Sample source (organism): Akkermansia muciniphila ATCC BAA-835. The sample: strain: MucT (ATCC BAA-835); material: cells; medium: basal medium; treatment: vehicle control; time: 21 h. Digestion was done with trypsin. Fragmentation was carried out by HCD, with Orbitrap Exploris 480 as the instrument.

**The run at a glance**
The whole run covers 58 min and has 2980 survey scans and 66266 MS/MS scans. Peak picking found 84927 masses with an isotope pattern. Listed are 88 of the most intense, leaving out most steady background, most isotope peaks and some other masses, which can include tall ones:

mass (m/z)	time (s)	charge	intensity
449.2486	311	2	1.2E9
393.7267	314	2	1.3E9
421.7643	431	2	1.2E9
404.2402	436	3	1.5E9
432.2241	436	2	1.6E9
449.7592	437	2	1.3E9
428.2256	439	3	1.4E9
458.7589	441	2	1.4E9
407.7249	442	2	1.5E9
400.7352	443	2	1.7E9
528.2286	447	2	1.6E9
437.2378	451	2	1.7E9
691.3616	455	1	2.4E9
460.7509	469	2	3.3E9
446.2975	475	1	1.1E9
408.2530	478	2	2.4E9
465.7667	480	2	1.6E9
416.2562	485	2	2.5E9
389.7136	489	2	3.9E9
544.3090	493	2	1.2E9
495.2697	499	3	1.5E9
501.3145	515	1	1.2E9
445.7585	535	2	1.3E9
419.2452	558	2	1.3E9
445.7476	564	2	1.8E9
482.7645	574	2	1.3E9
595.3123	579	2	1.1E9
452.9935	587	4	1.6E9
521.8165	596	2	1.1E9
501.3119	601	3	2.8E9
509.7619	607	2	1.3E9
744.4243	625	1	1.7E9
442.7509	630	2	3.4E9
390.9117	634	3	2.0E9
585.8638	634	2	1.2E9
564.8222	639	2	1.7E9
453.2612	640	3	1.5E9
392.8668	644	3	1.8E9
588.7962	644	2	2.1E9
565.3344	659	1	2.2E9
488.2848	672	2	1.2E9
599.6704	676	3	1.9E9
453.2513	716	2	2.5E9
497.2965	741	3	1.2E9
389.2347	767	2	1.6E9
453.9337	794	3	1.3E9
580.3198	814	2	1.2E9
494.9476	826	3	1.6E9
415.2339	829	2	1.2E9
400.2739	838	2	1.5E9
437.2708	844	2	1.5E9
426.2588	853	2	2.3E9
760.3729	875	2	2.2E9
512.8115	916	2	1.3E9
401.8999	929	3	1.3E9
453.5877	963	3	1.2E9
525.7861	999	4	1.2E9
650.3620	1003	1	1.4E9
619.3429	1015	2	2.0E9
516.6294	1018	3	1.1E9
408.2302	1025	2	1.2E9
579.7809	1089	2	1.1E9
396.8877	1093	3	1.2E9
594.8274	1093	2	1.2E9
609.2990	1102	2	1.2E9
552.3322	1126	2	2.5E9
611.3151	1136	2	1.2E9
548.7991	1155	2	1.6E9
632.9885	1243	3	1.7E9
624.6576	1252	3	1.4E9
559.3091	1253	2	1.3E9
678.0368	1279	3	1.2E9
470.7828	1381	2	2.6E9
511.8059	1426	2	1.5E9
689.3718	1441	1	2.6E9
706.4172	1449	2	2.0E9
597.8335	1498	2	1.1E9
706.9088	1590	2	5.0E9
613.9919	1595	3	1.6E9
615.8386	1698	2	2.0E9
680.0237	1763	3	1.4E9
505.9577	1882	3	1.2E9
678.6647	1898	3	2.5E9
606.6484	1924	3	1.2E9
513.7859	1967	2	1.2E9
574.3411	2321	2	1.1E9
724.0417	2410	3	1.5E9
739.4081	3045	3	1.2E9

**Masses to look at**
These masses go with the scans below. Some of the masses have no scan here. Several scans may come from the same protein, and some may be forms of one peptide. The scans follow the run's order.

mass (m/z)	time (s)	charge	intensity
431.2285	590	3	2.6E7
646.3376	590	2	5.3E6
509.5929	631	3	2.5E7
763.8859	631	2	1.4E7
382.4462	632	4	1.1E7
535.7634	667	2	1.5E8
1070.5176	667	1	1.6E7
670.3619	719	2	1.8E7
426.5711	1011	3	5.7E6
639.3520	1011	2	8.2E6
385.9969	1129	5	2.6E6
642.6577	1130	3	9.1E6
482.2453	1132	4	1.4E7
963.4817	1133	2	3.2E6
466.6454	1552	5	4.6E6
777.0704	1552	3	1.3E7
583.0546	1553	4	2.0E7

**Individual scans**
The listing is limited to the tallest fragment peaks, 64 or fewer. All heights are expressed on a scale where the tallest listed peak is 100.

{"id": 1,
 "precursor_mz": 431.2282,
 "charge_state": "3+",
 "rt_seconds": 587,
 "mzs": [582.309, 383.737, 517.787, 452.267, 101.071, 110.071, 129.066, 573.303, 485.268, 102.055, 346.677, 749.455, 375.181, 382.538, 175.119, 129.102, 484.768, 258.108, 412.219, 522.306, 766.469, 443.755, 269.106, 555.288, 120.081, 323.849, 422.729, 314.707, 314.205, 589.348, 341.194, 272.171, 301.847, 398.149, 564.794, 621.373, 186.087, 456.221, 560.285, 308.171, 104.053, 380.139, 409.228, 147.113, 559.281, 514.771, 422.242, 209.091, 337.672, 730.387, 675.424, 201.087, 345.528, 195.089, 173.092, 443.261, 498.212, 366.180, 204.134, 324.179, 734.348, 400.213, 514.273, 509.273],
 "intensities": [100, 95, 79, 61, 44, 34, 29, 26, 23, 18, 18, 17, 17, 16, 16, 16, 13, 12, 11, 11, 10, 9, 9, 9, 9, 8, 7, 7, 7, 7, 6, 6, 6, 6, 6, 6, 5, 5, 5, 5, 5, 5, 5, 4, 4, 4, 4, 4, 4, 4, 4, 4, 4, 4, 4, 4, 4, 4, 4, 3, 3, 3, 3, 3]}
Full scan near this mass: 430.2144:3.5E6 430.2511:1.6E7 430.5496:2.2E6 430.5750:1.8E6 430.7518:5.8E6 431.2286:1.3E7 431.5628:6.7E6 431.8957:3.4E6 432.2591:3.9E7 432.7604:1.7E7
Interpreted peaks: {"a2": 101.07, "E immonium": 102.06, "M immonium": 104.05, "H immonium": 110.07, "b2": 129.07, "internal-AE-CO": 173.09, "y1": 175.12, "internal-AE": 201.09, "b3": 258.11, "internal-MH": 269.11, "y2": 272.17, "y8^3+": 345.53, "internal-EMH-H2O": 380.14, "y6^2+": 383.74, "internal-EMH": 398.15, "y10^3+": 412.22, "y7-NH3^2+": 443.76, "y7^2+": 452.27, "y8-NH3^2+": 509.27, "y8^2+": 517.79, "b10^2+": 559.28, "y9-H2O^2+": 573.30, "y9^2+": 582.31, "y6": 766.47}
Best candidate: GAEMHPQRIPR (near certain, 99%)

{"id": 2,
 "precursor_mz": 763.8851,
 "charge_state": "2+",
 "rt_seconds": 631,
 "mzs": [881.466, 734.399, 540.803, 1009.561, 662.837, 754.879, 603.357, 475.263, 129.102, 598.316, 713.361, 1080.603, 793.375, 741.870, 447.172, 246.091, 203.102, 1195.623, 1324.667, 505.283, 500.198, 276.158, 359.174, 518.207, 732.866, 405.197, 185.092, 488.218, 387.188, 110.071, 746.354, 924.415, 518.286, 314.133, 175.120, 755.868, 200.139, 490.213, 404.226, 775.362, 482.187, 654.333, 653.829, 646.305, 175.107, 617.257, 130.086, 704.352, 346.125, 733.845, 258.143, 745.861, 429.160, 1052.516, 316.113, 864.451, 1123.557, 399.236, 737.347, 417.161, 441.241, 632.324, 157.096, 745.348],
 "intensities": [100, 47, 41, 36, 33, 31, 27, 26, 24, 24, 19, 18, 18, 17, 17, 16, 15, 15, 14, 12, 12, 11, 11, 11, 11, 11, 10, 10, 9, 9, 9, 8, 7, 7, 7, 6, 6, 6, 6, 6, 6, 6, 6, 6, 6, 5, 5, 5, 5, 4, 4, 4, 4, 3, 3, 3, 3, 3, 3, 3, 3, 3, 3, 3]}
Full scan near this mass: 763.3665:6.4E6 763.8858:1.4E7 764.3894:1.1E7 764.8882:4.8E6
Interpreted peaks: {"a2": 175.11, "y1": 175.12, "b2-H2O": 185.09, "internal-AK": 200.14, "b2": 203.10, "b3-H2O": 314.13, "internal-EDA": 316.11, "internal-TED": 346.13, "y3": 404.23, "internal-TEDA": 417.16, "b4-H2O": 429.16, "y7^2+": 441.24, "b4": 447.17, "y4": 475.26, "a5": 490.21, "b5-H2O": 500.20, "y8^2+": 505.28, "b5": 518.21, "y9^2+": 540.80, "y10^2+": 598.32, "y5": 603.36, "b6": 646.31, "y11-H2O^2+": 653.83, "y11-H2O^2+ 13C": 654.33, "y11^2+": 662.84, "y12-H2O^2+": 704.35, "y12^2+": 713.36, "y6": 734.40, "parent-H2O^2+": 754.88, "b7-H2O": 775.36, "b7": 793.38, "y7": 881.47, "b8": 924.42, "y8": 1009.56, "b9": 1052.52, "y9": 1080.60, "y10": 1195.62, "y11": 1324.67}
Best candidate: TTEDAKFMKAQTR (near certain, 99%)

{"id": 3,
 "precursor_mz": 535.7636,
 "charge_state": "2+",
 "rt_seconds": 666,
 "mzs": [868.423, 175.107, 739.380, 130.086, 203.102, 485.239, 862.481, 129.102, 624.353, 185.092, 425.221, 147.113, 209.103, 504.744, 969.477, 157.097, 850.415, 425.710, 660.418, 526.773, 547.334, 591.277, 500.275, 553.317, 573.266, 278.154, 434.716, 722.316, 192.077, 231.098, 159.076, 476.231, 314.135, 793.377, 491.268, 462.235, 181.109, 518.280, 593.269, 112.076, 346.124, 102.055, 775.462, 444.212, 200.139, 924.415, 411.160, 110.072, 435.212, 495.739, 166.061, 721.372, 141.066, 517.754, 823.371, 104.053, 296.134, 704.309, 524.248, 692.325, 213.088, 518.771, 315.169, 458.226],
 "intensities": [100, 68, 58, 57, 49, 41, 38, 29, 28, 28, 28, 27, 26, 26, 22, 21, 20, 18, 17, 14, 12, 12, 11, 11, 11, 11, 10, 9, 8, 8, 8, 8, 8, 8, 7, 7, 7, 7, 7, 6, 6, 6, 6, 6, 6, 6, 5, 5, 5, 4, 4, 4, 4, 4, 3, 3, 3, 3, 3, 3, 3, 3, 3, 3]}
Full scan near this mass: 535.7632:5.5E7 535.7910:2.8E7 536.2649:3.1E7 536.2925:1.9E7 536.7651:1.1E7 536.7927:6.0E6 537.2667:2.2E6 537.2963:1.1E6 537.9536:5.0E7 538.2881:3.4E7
Compared with scan 2, the neutral mass is about 456.24 Da lighter. The peaks in common include that scan's b2, b7 and b8. Shifted by that mass: that scan's y5 to 147.11 (y1 here), y6 to 278.15 (y2 here), y7 to 425.22 (y3 here), y8 to 553.32 (y4 here), y9 to 624.35 (y5 here).
Interpreted peaks: {"E immonium": 102.06, "M immonium": 104.05, "y1-H2O": 129.10, "y1-NH3": 130.09, "y1": 147.11, "a2": 175.11, "b2-H2O": 185.09, "internal-AK": 200.14, "b2": 203.10, "internal-TE-H2O": 213.09, "internal-TE": 231.10, "y2": 278.15, "b3-H2O": 314.14, "internal-TED": 346.12, "y3": 425.22, "y7-H2O^2+": 425.71, "y7^2+": 434.72, "internal-EDAK": 444.21, "internal-DAKF": 462.24, "y8-H2O^2+": 476.23, "y8^2+": 485.24, "y4": 553.32, "y5": 624.35, "y6-H2O": 721.37, "y6": 739.38, "b7": 793.38, "y7-H2O": 850.42, "y7": 868.42, "b8": 924.42, "y8": 969.48}
Best candidate: TTEDAKFMK (near certain, 99%)

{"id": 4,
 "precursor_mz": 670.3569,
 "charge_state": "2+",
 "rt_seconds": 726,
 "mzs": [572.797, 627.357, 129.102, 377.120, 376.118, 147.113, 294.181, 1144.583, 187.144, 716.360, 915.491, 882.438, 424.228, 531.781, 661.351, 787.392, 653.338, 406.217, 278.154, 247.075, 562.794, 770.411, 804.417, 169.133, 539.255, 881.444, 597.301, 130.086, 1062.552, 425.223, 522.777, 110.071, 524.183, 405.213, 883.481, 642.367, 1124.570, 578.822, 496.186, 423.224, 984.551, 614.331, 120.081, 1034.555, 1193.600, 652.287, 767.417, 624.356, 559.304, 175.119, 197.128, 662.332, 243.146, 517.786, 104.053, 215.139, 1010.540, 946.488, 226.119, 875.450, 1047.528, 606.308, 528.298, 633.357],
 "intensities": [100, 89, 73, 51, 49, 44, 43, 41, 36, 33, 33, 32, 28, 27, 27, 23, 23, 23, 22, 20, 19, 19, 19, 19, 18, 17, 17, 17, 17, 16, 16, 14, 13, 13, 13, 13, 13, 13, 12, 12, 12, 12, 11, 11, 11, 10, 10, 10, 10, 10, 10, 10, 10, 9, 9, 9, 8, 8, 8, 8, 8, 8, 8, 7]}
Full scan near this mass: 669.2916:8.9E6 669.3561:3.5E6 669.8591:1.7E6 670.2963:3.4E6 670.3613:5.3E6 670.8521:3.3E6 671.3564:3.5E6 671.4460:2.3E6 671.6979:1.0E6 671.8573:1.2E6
Against scan 3, the neutral mass is about 269.19 Da heavier. Shared peaks include scan 3's y1, y2, y3 and y5. Shifted by that mass: that scan's b7 to 1062.55 (b9 here), b8 to 1193.60 (b10 here).
Interpreted peaks: {"M immonium": 104.05, "F immonium": 120.08, "y1-H2O": 129.10, "y1-NH3": 130.09, "y1": 147.11, "y2": 278.15, "y3": 425.22, "b9-H2O^2+": 522.78, "b9^2+": 531.78, "b10^2+": 597.30, "y5": 624.36, "parent-H2O^2+": 661.35, "b6": 716.36, "b7": 787.39, "b8": 915.49, "b9": 1062.55, "b10": 1193.60}
Best candidate: LRTTEDAKFMK (very likely, 90%); or LTRTEDAKFMK (long shot, 10%)

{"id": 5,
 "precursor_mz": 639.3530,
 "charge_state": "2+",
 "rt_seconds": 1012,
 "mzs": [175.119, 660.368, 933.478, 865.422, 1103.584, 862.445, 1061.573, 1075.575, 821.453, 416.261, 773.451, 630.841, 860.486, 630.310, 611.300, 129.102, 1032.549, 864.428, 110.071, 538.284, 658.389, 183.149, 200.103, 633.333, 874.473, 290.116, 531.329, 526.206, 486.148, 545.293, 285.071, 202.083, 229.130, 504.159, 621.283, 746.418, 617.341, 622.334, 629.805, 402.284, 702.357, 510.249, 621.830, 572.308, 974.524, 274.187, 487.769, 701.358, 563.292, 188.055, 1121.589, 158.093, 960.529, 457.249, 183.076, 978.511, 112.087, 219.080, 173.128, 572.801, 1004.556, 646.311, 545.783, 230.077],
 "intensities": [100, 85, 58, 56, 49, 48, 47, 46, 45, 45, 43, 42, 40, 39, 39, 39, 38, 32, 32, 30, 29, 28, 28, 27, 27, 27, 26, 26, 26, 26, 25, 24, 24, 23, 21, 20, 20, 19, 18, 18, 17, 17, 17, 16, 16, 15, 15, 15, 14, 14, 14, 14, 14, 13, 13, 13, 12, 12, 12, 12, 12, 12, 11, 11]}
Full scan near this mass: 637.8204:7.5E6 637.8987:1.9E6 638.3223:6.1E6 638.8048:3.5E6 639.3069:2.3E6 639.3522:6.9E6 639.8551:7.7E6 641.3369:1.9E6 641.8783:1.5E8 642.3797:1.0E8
Interpreted peaks: {"R-NH3 immonium": 112.09, "y1-NH3": 158.09, "y1": 175.12, "b2-NH3": 183.08, "b2": 200.10, "y2-NH3": 229.13, "y4": 416.26, "b4": 457.25, "parent-NH3^2+": 630.84, "y6": 658.39, "y7": 821.45, "b7": 862.45, "b8": 933.48, "y8-NH3": 960.53, "a9": 1004.56, "b9": 1032.55, "y9-NH3": 1061.57, "b10": 1103.58}
Best candidate: AQTRYLEAVAR (near certain, 99%)
Likely interfering peptide: SMAIQLSGGEKR/2 at m/z 638.84, with b2 219.08, b3 290.12, y6 633.33, y7 746.42, y8 874.47

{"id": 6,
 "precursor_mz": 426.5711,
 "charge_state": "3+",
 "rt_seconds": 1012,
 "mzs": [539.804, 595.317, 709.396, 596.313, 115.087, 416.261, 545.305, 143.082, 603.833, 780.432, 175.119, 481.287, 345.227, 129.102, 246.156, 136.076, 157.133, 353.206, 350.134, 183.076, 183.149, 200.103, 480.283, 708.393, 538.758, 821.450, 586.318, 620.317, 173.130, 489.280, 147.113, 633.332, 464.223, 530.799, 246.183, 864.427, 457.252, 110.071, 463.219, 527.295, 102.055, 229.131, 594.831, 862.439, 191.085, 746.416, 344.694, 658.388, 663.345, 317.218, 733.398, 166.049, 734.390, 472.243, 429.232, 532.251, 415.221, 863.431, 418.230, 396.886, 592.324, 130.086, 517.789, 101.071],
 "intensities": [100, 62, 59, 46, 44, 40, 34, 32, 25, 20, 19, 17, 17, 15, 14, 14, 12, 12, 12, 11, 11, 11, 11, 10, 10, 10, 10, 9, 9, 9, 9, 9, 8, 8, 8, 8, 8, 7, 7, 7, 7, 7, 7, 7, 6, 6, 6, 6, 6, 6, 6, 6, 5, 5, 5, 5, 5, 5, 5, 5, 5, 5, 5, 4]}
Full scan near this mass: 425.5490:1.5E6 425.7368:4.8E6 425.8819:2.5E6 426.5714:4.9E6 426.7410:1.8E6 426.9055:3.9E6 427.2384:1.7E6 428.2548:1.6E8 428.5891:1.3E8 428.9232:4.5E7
The same neutral mass as scan 5, at another charge and at about the same time. Recurring here: that scan's b2, b4, b7, y1, y4, y6 and y7.
Interpreted peaks: {"Q immonium": 101.07, "E immonium": 102.06, "Y immonium": 136.08, "y1": 175.12, "b2-NH3": 183.08, "b2": 200.10, "b4^2+": 229.13, "y2": 246.16, "y3": 345.23, "y4": 416.26, "b4": 457.25, "y8^2+": 489.28, "y5-H2O": 527.30, "y9-H2O^2+": 530.80, "y9^2+": 539.80, "y5": 545.31, "a5": 592.32, "y10-H2O^2+": 594.83, "y10-NH3^2+": 595.32, "y10^2+": 603.83, "b5": 620.32, "y6": 658.39, "b6": 733.40, "y7": 821.45, "b7": 862.44}
Best candidate: AQTRYLEAVAR (near certain, 99%)

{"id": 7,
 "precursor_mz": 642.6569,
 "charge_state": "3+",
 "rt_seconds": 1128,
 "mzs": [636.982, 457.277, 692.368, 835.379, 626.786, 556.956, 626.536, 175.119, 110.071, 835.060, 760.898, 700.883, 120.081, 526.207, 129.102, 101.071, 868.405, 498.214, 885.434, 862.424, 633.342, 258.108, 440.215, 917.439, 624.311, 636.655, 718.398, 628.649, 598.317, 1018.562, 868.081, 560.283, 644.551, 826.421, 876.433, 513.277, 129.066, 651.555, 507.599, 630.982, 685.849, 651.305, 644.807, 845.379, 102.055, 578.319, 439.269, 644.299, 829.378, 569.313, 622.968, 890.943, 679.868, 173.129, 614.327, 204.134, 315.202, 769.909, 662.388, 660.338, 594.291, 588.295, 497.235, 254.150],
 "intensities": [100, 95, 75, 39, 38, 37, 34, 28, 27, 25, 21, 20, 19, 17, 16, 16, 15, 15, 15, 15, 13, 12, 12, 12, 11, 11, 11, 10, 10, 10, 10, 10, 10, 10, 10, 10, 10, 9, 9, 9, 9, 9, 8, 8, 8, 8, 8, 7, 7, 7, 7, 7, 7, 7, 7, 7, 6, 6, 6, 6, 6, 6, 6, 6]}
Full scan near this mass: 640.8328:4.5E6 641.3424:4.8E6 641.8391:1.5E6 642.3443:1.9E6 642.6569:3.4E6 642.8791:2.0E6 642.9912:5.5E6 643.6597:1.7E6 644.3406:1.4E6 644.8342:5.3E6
Against scan 1, this peptide measures about 634.29 Da heavier. Shared peaks include scan 1's b2, b3 and y1. Moved by the same mass, divided by the ion's charge: that scan's b10^2+ to 876.43 (b14^2+ here), y6^2+ to 700.88 (y10^2+ here), y8^3+ to 556.96 (y12^3+ here).
Interpreted peaks: {"a2": 101.07, "E immonium": 102.06, "H immonium": 110.07, "b2": 129.07, "y1": 175.12, "b3": 258.11, "a5": 498.21, "b5": 526.21, "y12^3+": 556.96, "parent-H2O^3+": 636.66, "parent-NH3^3+": 636.98, "y10-NH3^2+": 692.37, "y10^2+": 700.88, "y11-NH3^2+": 760.90, "y12-NH3^2+": 826.42, "b14^2+": 876.43, "y13-NH3^2+": 890.94}
Best candidate: GAEMHPQRIPREYWR (very likely, 90%)

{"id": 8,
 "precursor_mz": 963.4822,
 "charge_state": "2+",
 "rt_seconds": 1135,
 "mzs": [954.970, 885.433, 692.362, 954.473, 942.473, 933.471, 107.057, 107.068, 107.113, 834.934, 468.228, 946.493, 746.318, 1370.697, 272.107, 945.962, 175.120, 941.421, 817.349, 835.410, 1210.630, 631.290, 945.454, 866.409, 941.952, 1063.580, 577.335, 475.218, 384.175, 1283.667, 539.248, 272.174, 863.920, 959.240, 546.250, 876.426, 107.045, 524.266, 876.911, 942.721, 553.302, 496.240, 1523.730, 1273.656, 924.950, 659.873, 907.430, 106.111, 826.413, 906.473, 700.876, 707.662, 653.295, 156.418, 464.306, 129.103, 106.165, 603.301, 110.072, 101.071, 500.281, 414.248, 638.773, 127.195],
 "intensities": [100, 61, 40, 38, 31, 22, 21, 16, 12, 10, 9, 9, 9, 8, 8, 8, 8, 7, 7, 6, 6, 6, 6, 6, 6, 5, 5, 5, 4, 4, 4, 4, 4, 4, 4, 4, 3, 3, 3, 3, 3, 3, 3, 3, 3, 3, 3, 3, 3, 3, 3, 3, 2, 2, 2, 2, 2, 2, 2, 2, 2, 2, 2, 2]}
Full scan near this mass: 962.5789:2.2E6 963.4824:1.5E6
Same neutral mass as scan 7, in a different charge state and at about the same time. Recurring here: that scan's b14^2+, y1 and y10^2+.
Interpreted peaks: {"a2": 101.07, "H immonium": 110.07, "y1": 175.12, "y3": 524.27, "y4": 653.30, "y10-NH3^2+": 692.36, "y10^2+": 700.88, "y12-NH3^2+": 826.41, "y12^2+": 834.93, "b14^2+": 876.43, "y6": 906.47, "b8": 907.43, "parent-H2O^2+": 954.47, "parent-NH3^2+": 954.97, "b11": 1273.66}
Best candidate: GAEMHPQRIPREYWR (near certain, 98%)

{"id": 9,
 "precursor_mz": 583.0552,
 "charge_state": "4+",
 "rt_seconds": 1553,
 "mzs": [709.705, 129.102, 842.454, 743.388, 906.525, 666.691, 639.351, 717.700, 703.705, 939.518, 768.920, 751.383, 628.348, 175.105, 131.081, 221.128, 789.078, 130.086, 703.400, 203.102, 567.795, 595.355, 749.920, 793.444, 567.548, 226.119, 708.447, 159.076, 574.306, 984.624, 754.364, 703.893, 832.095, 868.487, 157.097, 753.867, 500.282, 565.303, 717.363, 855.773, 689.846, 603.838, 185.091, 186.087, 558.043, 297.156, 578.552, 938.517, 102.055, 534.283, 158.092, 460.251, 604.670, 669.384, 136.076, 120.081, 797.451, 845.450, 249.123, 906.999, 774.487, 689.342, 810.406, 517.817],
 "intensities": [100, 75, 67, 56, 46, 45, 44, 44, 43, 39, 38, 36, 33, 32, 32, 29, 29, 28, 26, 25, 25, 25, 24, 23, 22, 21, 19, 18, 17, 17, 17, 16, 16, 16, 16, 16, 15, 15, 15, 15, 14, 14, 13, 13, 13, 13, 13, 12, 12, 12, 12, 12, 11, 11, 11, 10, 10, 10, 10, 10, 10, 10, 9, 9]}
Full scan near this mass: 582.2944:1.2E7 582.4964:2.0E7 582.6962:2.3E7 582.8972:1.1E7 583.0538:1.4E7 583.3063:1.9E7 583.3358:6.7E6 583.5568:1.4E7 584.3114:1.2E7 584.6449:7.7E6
Interpreted peaks: {"E immonium": 102.06, "F immonium": 120.08, "Y immonium": 136.08, "y1-NH3": 158.09, "a2": 175.11, "b2-H2O": 185.09, "b2": 203.10, "parent-H2O^4+": 578.55, "y10^2+": 603.84, "y15^3+": 604.67, "y16^3+": 628.35, "y11^2+": 639.35, "y17^3+": 666.69, "y12^2+": 703.40, "y18^3+": 709.71, "y19^3+": 743.39, "y13^2+": 768.92, "y14^2+": 842.45}
Best candidate: TTEDAKFMKAQTRYLEAVAR (near certain, 99%)

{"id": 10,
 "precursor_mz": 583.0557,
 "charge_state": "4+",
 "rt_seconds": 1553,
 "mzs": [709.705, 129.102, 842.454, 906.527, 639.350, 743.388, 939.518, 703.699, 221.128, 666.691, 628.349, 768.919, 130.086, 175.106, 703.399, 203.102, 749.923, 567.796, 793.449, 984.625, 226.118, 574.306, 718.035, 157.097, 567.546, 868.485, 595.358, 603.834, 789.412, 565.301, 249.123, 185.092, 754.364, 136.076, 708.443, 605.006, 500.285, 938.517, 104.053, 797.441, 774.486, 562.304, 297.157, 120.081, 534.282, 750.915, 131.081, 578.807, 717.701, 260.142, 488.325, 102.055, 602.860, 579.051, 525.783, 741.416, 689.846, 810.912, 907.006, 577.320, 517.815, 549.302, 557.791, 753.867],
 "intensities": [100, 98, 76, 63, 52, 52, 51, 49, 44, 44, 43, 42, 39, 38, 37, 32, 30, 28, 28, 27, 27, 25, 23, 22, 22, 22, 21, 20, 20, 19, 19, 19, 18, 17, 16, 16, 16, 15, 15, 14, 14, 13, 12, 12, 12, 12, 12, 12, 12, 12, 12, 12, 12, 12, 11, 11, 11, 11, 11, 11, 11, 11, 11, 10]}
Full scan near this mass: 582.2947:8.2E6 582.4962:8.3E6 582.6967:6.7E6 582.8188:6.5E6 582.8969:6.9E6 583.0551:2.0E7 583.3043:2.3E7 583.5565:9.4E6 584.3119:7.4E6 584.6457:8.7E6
Same precursor as scan 9 and at about the same time. Shared peaks include scan 9's y11^2+, y12^2+, y13^2+, y14^2+, y16^3+, y17^3+, y18^3+ and y19^3+.
Interpreted peaks: {"E immonium": 102.06, "M immonium": 104.05, "F immonium": 120.08, "Y immonium": 136.08, "a2": 175.11, "b2-H2O": 185.09, "b2": 203.10, "y19^4+": 557.79, "y10^2+": 603.83, "y16^3+": 628.35, "y11^2+": 639.35, "y17^3+": 666.69, "y12^2+": 703.40, "y18^3+": 709.71, "y19^3+": 743.39, "y13^2+": 768.92, "y14^2+": 842.45}
Best candidate: TTEDAKFMKAQTRYLEAVAR (very likely, 90%)

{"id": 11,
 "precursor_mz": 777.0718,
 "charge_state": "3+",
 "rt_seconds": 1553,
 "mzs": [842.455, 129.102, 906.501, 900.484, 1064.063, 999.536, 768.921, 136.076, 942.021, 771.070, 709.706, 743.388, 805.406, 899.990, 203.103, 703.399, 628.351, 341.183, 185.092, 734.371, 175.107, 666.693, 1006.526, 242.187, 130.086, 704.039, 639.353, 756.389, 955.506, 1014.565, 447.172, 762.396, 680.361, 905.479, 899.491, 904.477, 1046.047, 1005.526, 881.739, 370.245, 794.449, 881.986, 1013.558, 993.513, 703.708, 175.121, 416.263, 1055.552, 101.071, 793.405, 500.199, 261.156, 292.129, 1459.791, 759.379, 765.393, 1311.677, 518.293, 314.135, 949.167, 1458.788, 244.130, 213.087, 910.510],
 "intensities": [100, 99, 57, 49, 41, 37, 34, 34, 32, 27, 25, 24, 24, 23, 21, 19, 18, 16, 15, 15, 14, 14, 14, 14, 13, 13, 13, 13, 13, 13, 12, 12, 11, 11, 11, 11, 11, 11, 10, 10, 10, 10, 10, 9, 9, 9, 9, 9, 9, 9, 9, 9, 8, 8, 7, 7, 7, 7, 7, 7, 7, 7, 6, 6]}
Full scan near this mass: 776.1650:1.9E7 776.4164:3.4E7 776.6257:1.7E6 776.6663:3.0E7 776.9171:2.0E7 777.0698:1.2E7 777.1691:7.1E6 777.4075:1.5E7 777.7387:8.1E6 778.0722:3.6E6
Same neutral mass as scan 10, in a different charge state and at about the same time. Recurring here: that scan's b2, y11^2+, y12^2+, y13^2+, y14^2+, y17^3+, y18^3+ and y19^3+.
Interpreted peaks: {"Q immonium": 101.07, "Y immonium": 136.08, "a2": 175.11, "y1": 175.12, "b2-H2O": 185.09, "b2": 203.10, "b3-H2O": 314.14, "y4": 416.26, "b4": 447.17, "b5-H2O": 500.20, "y11^2+": 639.35, "y17^3+": 666.69, "y12^2+": 703.40, "y18^3+": 709.71, "y19^3+": 743.39, "y13^2+": 768.92, "parent-H2O^3+": 771.07, "y14^2+": 842.46, "y15^2+": 906.50, "y16^2+": 942.02, "y17^2+": 999.54, "y18-NH3^2+": 1055.55, "y18^2+": 1064.06}
Best candidate: TTEDAKFMKAQTRYLEAVAR (near certain, 99%)
Likely interfering peptide: LKQLTDSNIYQPDKPLEITVATDKENK/4 at m/z 776.17, with b2 242.19, y2 261.16, b3 370.25, y4 518.29, y6 734.37, y7 805.41, b8 900.48, y8 904.48, y9 1005.53, b9 1013.56

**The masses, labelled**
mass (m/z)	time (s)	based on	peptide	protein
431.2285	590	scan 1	GAEMHPQRIPR	Beta-galactosidase (B2UQ71)
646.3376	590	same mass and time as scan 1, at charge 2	GAEMHPQRIPR	Beta-galactosidase (B2UQ71)
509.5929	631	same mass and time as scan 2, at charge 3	TTEDAKFMKAQTR	Beta-galactosidase (B2UQ71)
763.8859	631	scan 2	TTEDAKFMKAQTR	Beta-galactosidase (B2UQ71)
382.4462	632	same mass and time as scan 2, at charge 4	TTEDAKFMKAQTR	Beta-galactosidase (B2UQ71)
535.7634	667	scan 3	TTEDAKFMK	Beta-galactosidase (B2UQ71)
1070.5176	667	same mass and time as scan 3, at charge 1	TTEDAKFMK	Beta-galactosidase (B2UQ71)
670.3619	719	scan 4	LRTTEDAKFMK	Beta-galactosidase (B2UQ71)
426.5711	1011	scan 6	AQTRYLEAVAR	Beta-galactosidase (B2UQ71)
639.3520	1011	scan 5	AQTRYLEAVAR	Beta-galactosidase (B2UQ71)
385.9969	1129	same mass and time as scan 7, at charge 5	GAEMHPQRIPREYWR	Beta-galactosidase (B2UQ71)
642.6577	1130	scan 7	GAEMHPQRIPREYWR	Beta-galactosidase (B2UQ71)
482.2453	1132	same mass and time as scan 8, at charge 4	GAEMHPQRIPREYWR	Beta-galactosidase (B2UQ71)
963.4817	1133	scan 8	GAEMHPQRIPREYWR	Beta-galactosidase (B2UQ71)
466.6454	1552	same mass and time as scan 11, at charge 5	TTEDAKFMKAQTRYLEAVAR	Beta-galactosidase (B2UQ71)
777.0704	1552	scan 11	TTEDAKFMKAQTRYLEAVAR	Beta-galactosidase (B2UQ71)
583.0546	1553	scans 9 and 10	TTEDAKFMKAQTRYLEAVAR	Beta-galactosidase (B2UQ71)

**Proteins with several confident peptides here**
- Scans 1, 2, 3, 4, 5, 6, 7, 8, 9, 10 and 11: 7 peptides of Beta-galactosidase (Amuc_0771, B2UQ71). These scans cover residues 66-80 and 162-183 of its 643 residues.